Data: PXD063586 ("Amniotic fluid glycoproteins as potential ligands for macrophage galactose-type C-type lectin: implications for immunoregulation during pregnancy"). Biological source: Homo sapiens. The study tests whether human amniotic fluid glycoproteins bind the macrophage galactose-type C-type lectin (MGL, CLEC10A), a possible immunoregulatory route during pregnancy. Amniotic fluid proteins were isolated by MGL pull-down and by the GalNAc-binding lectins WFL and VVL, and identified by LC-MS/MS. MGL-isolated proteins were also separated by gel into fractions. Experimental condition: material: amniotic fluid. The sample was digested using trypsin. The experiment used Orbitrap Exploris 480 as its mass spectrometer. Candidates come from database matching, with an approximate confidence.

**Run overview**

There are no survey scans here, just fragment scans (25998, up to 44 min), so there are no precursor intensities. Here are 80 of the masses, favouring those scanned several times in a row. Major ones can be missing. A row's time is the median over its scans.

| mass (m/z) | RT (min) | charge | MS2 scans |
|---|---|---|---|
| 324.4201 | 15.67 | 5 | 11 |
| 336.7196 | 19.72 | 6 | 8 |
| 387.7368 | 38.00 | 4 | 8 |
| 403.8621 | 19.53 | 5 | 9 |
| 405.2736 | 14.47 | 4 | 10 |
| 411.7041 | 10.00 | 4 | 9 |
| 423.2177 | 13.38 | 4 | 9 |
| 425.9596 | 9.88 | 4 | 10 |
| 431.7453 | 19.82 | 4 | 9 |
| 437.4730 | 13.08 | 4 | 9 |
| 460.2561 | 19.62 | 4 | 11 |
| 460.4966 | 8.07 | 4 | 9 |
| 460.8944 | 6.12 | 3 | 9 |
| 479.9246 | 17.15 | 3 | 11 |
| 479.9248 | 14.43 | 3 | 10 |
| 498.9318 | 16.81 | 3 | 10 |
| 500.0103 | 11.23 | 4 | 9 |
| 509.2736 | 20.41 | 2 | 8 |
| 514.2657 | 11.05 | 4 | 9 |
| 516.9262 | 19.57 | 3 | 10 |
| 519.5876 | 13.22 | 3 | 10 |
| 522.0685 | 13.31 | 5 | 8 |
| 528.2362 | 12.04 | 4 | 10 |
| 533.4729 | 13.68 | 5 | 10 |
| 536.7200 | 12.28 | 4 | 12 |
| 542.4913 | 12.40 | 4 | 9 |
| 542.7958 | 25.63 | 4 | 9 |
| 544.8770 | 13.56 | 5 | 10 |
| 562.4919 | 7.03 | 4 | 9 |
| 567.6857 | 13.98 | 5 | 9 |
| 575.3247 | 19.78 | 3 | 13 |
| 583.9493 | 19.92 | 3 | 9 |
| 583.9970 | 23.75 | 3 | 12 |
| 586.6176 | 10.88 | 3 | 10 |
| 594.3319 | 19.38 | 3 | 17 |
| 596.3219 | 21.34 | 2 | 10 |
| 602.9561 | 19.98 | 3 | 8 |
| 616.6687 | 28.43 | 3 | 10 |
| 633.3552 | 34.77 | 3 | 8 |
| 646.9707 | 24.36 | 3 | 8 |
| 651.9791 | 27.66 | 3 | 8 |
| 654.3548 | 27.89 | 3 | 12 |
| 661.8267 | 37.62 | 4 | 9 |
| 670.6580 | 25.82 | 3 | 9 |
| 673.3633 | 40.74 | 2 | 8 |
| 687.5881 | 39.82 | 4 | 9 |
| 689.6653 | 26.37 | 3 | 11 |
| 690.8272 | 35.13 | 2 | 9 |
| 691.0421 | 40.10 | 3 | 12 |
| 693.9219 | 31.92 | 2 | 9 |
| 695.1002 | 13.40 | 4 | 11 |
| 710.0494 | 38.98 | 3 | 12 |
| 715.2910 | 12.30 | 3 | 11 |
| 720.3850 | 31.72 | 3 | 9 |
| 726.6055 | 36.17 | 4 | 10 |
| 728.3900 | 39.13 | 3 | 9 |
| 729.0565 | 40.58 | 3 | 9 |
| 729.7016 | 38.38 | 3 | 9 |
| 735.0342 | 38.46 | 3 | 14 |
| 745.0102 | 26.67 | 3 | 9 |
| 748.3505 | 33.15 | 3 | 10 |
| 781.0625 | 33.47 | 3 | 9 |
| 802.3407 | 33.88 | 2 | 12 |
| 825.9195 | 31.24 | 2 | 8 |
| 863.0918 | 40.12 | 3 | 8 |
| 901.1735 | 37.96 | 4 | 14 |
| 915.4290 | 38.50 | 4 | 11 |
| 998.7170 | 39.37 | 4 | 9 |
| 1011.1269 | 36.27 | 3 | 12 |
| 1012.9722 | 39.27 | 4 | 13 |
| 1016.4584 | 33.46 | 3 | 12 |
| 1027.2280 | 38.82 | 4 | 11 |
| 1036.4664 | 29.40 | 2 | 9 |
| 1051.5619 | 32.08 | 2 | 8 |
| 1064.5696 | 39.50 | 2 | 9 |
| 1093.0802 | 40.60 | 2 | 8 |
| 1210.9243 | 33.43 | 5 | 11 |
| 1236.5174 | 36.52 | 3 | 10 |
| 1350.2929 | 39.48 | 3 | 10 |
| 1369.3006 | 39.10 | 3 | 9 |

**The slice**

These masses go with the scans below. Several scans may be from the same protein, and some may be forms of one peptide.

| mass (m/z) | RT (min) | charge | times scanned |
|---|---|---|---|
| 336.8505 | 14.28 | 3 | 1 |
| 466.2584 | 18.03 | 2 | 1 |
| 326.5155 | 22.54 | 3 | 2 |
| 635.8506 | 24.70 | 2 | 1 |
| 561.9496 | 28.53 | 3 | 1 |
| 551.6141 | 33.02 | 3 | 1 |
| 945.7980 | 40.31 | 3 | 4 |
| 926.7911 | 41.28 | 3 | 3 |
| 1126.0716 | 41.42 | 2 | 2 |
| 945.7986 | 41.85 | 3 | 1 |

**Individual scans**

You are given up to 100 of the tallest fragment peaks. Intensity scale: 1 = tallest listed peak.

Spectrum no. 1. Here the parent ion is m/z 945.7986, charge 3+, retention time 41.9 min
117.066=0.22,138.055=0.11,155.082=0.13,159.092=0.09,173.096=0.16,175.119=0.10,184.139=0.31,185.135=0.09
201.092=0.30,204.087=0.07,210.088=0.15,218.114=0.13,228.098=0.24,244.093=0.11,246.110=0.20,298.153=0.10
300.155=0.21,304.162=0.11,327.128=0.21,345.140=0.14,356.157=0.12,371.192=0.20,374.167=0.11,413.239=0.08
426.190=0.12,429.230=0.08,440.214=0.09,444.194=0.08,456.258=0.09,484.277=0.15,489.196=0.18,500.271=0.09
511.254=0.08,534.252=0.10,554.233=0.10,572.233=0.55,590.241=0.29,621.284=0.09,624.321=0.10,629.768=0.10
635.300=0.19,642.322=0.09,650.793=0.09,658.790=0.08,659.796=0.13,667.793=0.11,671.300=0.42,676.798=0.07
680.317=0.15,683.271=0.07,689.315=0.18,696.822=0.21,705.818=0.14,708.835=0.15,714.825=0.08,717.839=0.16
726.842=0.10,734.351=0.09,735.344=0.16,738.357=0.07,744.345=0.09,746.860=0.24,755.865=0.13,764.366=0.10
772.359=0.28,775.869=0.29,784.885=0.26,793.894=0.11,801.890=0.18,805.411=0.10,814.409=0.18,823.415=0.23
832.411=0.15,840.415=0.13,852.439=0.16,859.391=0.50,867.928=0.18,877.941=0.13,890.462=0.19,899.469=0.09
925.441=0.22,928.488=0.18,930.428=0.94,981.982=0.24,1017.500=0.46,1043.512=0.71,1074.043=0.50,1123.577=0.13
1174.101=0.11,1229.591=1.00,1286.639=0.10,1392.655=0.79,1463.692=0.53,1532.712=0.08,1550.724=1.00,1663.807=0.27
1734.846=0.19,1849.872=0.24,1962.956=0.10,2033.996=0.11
Peak identities: y1 +R = 175.12; y2 +E = 304.16; y4 +TE = 534.25; y5 +T = 635.30; y6 +H = 772.36; y7 +S = 859.39; y8 +A = 930.43; y9 +I = 1043.51; y10 +W = 1229.59; y11 +Y = 1392.66; y12 +A = 1463.69; y13 +S = 1550.72; y13++ = 775.87; y14 +L = 1663.81; y14++ = 832.41; y15 +A = 1734.85; y15++ = 867.93; y16 +D = 1849.87; y16++ = 925.44; y17 +L = 1962.96; y17++ = 981.98; y18 +A = 2034.00; y18++ = 1017.50; y19++ +I = 1074.04; y20++ +V = 1123.58; y21++ +T = 1174.10; b2 +[Carbamidomethyl]-ST = 246.11; b3 +Q = 374.17; b4 +D = 489.20; b5 +T = 590.24; b6 +V = 689.32; y13-H2O = 1532.71; y23-H2O++ = 1286.64; b2-H2O = 228.10; b3-H2O = 356.16; b5-H2O = 572.23; b6-H2O = 671.30; a1 = 117.07; a2 = 218.11; int QD = 244.09; int ALD = 300.16; int TQD-H2O = 327.13; int TQD = 345.14; int ALDA = 371.19; int IALD = 413.24; W immonium = 159.09
Shortlist:
* [Carbamidomethyl]-STQDTVIALDALSAYWIASHTTEER - 70%
Protein: Complement C4-B (C4B, P0C0L5) (or a close relative), if the peptide is right

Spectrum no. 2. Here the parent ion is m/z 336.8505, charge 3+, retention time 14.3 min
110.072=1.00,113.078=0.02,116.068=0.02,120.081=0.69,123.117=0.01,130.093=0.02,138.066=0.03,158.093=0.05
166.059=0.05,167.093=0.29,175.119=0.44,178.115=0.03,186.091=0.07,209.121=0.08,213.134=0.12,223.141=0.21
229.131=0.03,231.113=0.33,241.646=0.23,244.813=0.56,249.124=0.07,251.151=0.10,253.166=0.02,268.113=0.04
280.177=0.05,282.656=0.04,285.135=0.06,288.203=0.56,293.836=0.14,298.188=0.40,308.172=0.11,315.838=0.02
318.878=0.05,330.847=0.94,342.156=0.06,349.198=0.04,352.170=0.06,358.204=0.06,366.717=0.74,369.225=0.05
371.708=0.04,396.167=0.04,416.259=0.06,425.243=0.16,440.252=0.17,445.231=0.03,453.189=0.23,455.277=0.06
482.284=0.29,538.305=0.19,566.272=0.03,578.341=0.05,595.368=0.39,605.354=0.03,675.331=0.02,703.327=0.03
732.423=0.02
Peak identities: y1 +R = 175.12; y2 +L = 288.20; y3 +H[Carbamidomethyl] = 482.28; y3++ = 241.65; y4 +L = 595.37; y4++ = 298.19; y5 +H = 732.42; y5++ = 366.72; y5+++ = 244.81; y6++ +F = 440.25; y6+++ = 293.84; y1-NH3 = 158.09; y4-NH3 = 578.34; y5-NH3++ = 358.20; b3-H2O = 396.17; b5-H2O = 703.33; b5-H2O++ = 352.17; a2 = 249.12; parent-H2O+++ = 330.85; int HL = 251.15; int LH[Carbamidomethyl]-CO = 280.18; int FH = 285.14; int LH[Carbamidomethyl] = 308.17; int HLH[Carbamidomethyl] = 445.23; H immonium = 110.07; F immonium = 120.08
Shortlist:
* EFHLH[Carbamidomethyl]LR - 90%
Protein: Complement C4-B (C4B, P0C0L5) (or a close relative)

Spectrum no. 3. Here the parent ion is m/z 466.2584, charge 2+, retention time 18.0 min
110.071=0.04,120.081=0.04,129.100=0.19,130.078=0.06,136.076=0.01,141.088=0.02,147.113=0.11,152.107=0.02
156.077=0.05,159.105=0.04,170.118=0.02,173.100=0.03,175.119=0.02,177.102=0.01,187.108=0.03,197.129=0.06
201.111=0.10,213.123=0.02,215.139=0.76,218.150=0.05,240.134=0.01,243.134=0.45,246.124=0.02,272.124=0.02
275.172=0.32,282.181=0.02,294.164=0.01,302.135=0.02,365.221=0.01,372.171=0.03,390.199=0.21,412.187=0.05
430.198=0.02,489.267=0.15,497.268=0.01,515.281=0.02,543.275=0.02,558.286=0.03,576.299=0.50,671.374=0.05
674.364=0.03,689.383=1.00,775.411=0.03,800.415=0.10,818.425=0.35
Peak identities: y1 +K = 147.11; y2 +A = 218.15; y3 +G = 275.17; y4 +D = 390.20; y5 +V = 489.27; y6 +S = 576.30; y7 +L = 689.38; y8 +E = 818.43; b2 +LE = 243.13; y6-H2O = 558.29; y7-H2O = 671.37; y8-H2O = 800.42; a2 = 215.14; int SV = 187.11; int VDG = 272.12; int SVD = 302.14
Shortlist:
* LELSVDGAK - 99%
Protein: Complement C4-B (C4B, P0C0L5) (or a close relative)

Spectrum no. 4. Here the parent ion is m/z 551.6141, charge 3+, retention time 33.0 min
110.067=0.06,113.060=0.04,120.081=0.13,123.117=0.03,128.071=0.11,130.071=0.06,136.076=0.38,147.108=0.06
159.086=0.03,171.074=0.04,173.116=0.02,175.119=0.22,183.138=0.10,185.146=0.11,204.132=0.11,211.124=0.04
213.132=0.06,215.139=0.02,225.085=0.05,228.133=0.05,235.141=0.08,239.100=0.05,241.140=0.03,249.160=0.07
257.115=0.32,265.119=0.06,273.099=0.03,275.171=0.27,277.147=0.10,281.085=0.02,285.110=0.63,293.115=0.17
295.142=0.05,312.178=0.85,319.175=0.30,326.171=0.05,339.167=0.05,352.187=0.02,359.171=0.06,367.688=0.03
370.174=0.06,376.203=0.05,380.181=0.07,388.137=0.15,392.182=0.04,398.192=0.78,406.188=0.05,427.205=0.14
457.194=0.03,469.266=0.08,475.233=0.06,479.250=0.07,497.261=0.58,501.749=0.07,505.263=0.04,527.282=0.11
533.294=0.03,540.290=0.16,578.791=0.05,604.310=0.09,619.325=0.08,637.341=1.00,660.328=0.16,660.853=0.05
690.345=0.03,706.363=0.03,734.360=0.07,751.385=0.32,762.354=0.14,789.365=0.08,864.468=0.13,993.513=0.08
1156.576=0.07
Peak identities: y1 +R = 175.12; y2 +H = 312.18; y3 +D = 427.21; y4 +L = 540.29; y5 +P = 637.34; y5++ = 319.18; y6 +N = 751.39; y7 +L = 864.47; y8 +E = 993.51; y9 +Y = 1156.58; y9++ = 578.79; b2 +[Delta:H(2)C(2)]-EE = 285.11; b3 +L = 398.19; b4 +V = 497.26; b5 +Y = 660.33; b6 +E = 789.37; y5-H2O = 619.33; y6-NH3 = 734.36; b3-H2O = 380.18; b4-H2O = 479.25; a1 = 128.07; a2 = 257.12; a4 = 469.27; int LN = 228.13; int YE-CO = 265.12; int YE = 293.12; int PLD = 326.17; int VYE = 392.18; int ELVY = 505.26; Y immonium = 136.08
Shortlist:
* [Delta:H(2)C(2)]-EELVYELNPLDHR - 90%
Protein: Complement C4-B (C4B, P0C0L5) (or a close relative)

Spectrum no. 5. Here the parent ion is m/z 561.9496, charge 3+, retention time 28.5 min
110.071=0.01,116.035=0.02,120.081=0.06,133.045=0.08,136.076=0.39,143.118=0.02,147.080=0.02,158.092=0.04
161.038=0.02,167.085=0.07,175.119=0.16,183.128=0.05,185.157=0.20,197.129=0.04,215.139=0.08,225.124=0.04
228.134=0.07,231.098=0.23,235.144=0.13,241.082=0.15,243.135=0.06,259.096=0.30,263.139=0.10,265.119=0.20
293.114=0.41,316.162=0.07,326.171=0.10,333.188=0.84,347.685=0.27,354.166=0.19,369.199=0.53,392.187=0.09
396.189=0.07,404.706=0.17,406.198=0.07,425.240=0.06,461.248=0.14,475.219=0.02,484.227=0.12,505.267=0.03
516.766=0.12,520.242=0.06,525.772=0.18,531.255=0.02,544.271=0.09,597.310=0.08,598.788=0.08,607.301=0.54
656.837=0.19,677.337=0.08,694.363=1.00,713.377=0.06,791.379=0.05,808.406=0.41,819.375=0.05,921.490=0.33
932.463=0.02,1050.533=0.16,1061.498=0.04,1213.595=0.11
Peak identities: y1 +R = 175.12; y2 +H[Carbamidomethyl] = 369.20; y3 +D = 484.23; y4 +L = 597.31; y5 +P = 694.36; y5++ = 347.69; y6 +N = 808.41; y6++ = 404.71; y7 +L = 921.49; y7++ = 461.25; y8 +E = 1050.53; y8++ = 525.77; y9 +Y = 1213.60; y9++ = 607.30; y10++ +V = 656.84; y11++ +L = 713.38; b2 +EE = 259.10; y1-NH3 = 158.09; y5-NH3 = 677.34; y6-NH3 = 791.38; y6-NH3++ = 396.19; y8-H2O++ = 516.77; y9-NH3++ = 598.79; b2-H2O = 241.08; b3-H2O = 354.17; a2 = 231.10; int EL-CO = 215.14; int EL-H2O = 225.12; int LN = 228.13; int VY-CO = 235.14; int EL = 243.14; int VY = 263.14; int YE-CO = 265.12; int YE = 293.11; int PLD = 326.17; int YEL = 406.20; int ELVY = 505.27; int YELN = 520.24; H immonium = 110.07; Y immonium = 136.08
Shortlist:
* EELVYELNPLDH[Carbamidomethyl]R - 90%
Protein: Complement C4-B (C4B, P0C0L5) (or a close relative)

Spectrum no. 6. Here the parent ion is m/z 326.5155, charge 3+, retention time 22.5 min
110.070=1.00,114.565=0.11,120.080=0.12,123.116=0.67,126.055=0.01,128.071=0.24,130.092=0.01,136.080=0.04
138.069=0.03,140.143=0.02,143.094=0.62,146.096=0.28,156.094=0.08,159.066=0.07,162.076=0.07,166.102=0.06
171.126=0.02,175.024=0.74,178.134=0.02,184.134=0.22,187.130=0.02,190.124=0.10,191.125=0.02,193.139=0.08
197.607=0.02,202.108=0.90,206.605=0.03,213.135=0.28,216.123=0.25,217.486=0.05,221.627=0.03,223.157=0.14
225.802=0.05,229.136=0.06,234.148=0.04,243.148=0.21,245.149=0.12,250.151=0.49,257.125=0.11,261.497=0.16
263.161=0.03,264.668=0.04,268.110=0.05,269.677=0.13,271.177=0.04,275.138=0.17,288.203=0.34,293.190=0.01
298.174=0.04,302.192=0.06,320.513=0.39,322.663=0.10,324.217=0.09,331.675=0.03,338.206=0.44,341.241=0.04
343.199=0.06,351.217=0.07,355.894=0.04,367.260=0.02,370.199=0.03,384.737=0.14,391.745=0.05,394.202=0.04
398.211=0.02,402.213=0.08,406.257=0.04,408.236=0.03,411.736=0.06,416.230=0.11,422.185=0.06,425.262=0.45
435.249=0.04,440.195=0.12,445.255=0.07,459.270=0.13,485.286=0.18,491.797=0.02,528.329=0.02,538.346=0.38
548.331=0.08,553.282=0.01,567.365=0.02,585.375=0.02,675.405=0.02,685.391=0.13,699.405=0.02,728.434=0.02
Peak identities: y2 +LR = 288.20; y3 +H = 425.26; y3++ = 213.14; y4 +L = 538.35; y4++ = 269.68; y5 +H = 675.41; y5++ = 338.21; y6++ +F = 411.74; b3 +[Delta:H(2)C(2)]-EFH = 440.20; b4 +L = 553.28; b6++ +HL = 402.21; y2-NH3 = 271.18; y3-NH3 = 408.24; b3-H2O = 422.19; a1 = 128.07; a2 = 275.14; parent-H2O+++ = 320.51; H immonium = 110.07; F immonium = 120.08
Shortlist:
* [Delta:H(2)C(2)]-EFHLHLR - 70%
Protein: Complement C4-B (C4B, P0C0L5) (or a close relative), if the peptide is right

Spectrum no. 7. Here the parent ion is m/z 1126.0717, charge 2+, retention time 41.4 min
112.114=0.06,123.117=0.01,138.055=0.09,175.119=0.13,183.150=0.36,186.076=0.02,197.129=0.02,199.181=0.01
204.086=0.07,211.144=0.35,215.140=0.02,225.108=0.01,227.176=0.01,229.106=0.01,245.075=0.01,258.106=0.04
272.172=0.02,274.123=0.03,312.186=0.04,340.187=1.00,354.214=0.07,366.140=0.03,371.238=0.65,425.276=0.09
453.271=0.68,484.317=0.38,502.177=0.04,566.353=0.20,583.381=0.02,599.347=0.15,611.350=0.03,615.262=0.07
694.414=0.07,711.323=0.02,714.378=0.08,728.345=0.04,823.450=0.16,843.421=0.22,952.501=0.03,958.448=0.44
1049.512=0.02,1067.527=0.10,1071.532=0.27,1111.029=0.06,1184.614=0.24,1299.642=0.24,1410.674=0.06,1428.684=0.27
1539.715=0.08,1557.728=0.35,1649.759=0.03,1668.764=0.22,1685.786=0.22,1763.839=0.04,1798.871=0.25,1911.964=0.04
Peak identities: y1 +R = 175.12; y3 +PV = 371.24; y5 +DI = 599.35; y6 +D = 714.38; y7 +E = 843.42; y8 +D = 958.45; y9 +I = 1071.53; y10 +L = 1184.61; y11 +D = 1299.64; y12 +E = 1428.68; y13 +E = 1557.73; y14 +Q = 1685.79; y15 +L = 1798.87; y16 +I = 1911.96; b2 +[Delta:H(2)C(2)]-AL = 211.14; b3 +E = 340.19; b4 +I = 453.27; b5 +L = 566.35; b6 +Q = 694.41; b7 +E = 823.45; b8 +E = 952.50; b9 +D = 1067.53; y3-NH3 = 354.21; y12-H2O = 1410.67; y13-H2O = 1539.72; y14-NH3 = 1668.76; b9-H2O = 1049.51; a2 = 183.15; a4 = 425.28; int PV = 197.13; int IL-CO = 199.18; int IL = 227.18; int ED = 245.08; int QEED = 502.18
Shortlist:
* [Delta:H(2)C(2)]-ALEILQEEDLIDEDDIPVR - 90%
Protein: Complement C4-B (C4B, P0C0L5) (or a close relative)

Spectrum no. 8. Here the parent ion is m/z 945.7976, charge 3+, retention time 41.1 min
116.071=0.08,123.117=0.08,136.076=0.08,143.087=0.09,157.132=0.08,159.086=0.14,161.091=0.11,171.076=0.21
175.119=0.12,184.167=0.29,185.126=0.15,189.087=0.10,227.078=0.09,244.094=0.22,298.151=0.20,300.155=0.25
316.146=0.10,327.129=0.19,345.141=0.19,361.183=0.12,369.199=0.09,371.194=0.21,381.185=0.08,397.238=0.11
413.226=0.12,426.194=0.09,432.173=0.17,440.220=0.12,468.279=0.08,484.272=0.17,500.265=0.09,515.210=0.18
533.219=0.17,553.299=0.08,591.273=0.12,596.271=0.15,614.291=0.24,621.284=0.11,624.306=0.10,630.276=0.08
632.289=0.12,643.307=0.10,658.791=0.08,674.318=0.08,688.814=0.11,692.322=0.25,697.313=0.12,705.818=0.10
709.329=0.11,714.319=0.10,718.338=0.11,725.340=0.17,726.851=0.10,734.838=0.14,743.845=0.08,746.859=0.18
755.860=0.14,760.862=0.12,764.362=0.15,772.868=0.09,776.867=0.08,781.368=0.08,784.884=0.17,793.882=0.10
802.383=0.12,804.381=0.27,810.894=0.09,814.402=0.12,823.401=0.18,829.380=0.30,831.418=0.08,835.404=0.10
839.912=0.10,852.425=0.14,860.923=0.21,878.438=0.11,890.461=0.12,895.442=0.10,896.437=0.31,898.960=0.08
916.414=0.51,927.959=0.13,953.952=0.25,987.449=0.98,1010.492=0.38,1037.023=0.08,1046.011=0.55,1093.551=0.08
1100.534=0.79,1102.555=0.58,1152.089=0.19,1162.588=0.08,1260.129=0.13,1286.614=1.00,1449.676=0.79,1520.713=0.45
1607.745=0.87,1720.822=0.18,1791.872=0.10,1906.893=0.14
Peak identities: y1 +R = 175.12; y2 +E[Carbamidomethyl] = 361.18; y4 +TE = 591.27; y5 +T = 692.32; y6 +H = 829.38; y7 +S = 916.41; y8 +A = 987.45; y9 +I = 1100.53; y10 +W = 1286.61; y11 +Y = 1449.68; y11++ = 725.34; y12 +A = 1520.71; y12++ = 760.86; y13 +S = 1607.75; y13++ = 804.38; y14 +L = 1720.82; y14++ = 860.92; y15 +A = 1791.87; y15++ = 896.44; y16 +D = 1906.89; y16++ = 953.95; y17++ +L = 1010.49; y18++ +A = 1046.01; y19++ +I = 1102.56; y20++ +V = 1152.09; y22++ +DT = 1260.13; b2 +ST = 189.09; b4 +QD = 432.17; b5 +T = 533.22; b6 +V = 632.29; y19-H2O++ = 1093.55; b2-H2O = 171.08; b5-H2O = 515.21; a2 = 161.09; int QD = 244.09; int ALD = 300.16; int TQD-H2O = 327.13; int TQD = 345.14; int ALDA = 371.19; Y immonium = 136.08
Shortlist:
* STQDTVIALDALSAYWIASHTTEE[Carbamidomethyl]R - 85%
* STQDTVIALDALSAYWIASHTTE[Carbamidomethyl]ER - 5%
These differ only in where the modification sits.
Protein: Complement C4-B (C4B, P0C0L5) (or a close relative)

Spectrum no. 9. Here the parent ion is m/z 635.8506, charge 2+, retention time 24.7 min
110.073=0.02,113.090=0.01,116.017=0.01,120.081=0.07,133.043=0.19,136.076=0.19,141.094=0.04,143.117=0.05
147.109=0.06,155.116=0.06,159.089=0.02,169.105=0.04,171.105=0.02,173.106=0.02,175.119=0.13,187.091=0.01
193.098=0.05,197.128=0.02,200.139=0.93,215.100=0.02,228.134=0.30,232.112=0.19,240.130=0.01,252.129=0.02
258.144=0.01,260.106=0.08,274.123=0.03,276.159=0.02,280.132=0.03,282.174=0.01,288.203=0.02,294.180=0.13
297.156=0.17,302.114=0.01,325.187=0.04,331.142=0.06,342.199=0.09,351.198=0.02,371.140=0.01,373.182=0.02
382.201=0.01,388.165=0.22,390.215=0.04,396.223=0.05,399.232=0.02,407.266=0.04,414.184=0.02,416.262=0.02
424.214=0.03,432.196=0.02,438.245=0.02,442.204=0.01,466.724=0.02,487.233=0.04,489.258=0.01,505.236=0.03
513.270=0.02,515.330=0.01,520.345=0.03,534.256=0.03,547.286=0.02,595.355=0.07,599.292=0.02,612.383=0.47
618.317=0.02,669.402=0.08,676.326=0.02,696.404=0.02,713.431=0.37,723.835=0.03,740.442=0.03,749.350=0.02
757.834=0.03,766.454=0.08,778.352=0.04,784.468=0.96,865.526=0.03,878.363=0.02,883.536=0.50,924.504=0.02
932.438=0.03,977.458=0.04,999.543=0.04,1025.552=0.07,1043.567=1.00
Peak identities: y1 +R = 175.12; y2 +L = 288.20; y3 +Q = 416.26; y4 +V = 515.33; y5 +P = 612.38; y6 +T = 713.43; y7 +A = 784.47; y8 +V = 883.54; y9 +C[Carbamidomethyl] = 1043.57; b2 +[Carbamidomethyl]-GL = 228.13; b3 +C[Carbamidomethyl] = 388.17; b4 +V = 487.23; y3-NH3 = 399.23; y5-NH3 = 595.36; y6-NH3 = 696.40; y7-H2O = 766.45; y8-H2O = 865.53; y9-H2O = 1025.55; a2 = 200.14; int PV = 197.13; int C[Carbamidomethyl]V-CO = 232.11; int C[Carbamidomethyl]V = 260.11; int LC[Carbamidomethyl] = 274.12; int PVQ = 325.19; int C[Carbamidomethyl]VA = 331.14; C(cam) immonium = 133.04
Shortlist:
* [Carbamidomethyl]-GLC[Carbamidomethyl]VATPVQLR - 65%
Protein: Complement C4-B (C4B, P0C0L5) (or a close relative), if the peptide is right

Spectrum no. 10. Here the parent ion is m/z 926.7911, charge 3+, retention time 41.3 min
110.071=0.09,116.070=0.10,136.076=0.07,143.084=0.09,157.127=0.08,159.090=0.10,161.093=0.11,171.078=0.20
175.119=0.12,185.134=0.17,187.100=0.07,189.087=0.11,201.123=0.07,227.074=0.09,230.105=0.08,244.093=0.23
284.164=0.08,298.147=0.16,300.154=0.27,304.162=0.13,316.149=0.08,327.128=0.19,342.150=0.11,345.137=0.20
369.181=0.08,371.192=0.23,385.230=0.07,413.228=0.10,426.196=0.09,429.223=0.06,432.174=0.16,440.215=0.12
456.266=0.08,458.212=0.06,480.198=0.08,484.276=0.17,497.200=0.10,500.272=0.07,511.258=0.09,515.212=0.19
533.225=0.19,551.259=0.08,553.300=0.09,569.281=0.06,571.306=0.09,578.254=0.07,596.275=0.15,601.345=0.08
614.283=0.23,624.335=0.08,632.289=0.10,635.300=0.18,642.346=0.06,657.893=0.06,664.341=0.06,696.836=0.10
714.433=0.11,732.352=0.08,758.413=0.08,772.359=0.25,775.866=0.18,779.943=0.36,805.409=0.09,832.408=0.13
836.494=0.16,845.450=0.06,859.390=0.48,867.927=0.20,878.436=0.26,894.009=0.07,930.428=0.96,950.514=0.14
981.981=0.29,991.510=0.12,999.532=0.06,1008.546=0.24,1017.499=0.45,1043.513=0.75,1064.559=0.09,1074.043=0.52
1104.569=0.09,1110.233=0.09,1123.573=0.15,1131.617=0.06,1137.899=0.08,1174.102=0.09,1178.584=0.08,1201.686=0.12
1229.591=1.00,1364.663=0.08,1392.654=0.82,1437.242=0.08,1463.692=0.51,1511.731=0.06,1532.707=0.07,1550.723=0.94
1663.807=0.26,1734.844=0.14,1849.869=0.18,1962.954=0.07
Against scan 8, the neutral mass is about 57.02 Da lighter. Recurring here: scan 8's b2, b4, b5, b6 and y1. Shifted by that mass: scan 8's y2 to 304.16, y5 to 635.30, y6 to 772.36, y7 to 859.39, y8 to 930.43.
Peak identities: y1 +R = 175.12; y2 +E = 304.16; y5 +TTE = 635.30; y6 +H = 772.36; y7 +S = 859.39; y8 +A = 930.43; y9 +I = 1043.51; y10 +W = 1229.59; y11 +Y = 1392.65; y11++ = 696.84; y12 +A = 1463.69; y12++ = 732.35; y13 +S = 1550.72; y13++ = 775.87; y14 +L = 1663.81; y14++ = 832.41; y15 +A = 1734.84; y15++ = 867.93; y16 +D = 1849.87; y17 +L = 1962.95; y17++ = 981.98; y18++ +A = 1017.50; y19++ +I = 1074.04; y20++ +V = 1123.57; y21++ +T = 1174.10; b2 +ST = 189.09; b4 +QD = 432.17; b5 +T = 533.23; b6 +V = 632.29; y13-H2O = 1532.71; b2-H2O = 171.08; b5-H2O = 515.21; b6-H2O = 614.28; a2 = 161.09; int TV = 201.12; int QD = 244.09; int ALD = 300.15; int DTV = 316.15; int ALDA = 371.19; H immonium = 110.07; Y immonium = 136.08; W immonium = 159.09
Shortlist:
* STQDTVIALDALSAYWIASHTTEER - 99%
Protein: Complement C4-B (C4B, P0C0L5) (or a close relative)

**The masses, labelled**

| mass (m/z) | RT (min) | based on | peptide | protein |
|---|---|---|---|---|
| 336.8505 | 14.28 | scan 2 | EFHLH[Carbamidomethyl]LR | C4B (or a close relative) |
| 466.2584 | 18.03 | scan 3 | LELSVDGAK | C4B (or a close relative) |
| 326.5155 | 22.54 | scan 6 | [Delta:H(2)C(2)]-EFHLHLR (uncertain) | C4B (or a close relative), if the peptide is right |
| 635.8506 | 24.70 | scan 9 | [Carbamidomethyl]-GLC[Carbamidomethyl]VATPVQLR (uncertain) | C4B (or a close relative), if the peptide is right |
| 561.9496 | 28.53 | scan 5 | EELVYELNPLDH[Carbamidomethyl]R | C4B (or a close relative) |
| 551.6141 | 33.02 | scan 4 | [Delta:H(2)C(2)]-EELVYELNPLDHR | C4B (or a close relative) |
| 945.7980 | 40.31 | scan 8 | STQDTVIALDALSAYWIASHTTEE[Carbamidomethyl]R (site uncertain) | C4B (or a close relative) |
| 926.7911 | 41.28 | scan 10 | STQDTVIALDALSAYWIASHTTEER | C4B (or a close relative) |
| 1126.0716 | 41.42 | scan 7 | [Delta:H(2)C(2)]-ALEILQEEDLIDEDDIPVR | C4B (or a close relative) |
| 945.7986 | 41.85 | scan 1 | [Carbamidomethyl]-STQDTVIALDALSAYWIASHTTEER (uncertain) | C4B (or a close relative), if the peptide is right |

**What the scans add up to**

- Scans 2, 3, 4, 5, 7, 8 and 10: 5 peptides of Complement C4-B (C4B, P0C0L5). These scans cover residues 571-579, 757-775, 832-838, 942-954 and 1301-1325 of its 1744 residues. Each could also come from a close relative. Scans 1, 6 and 9 may belong here too.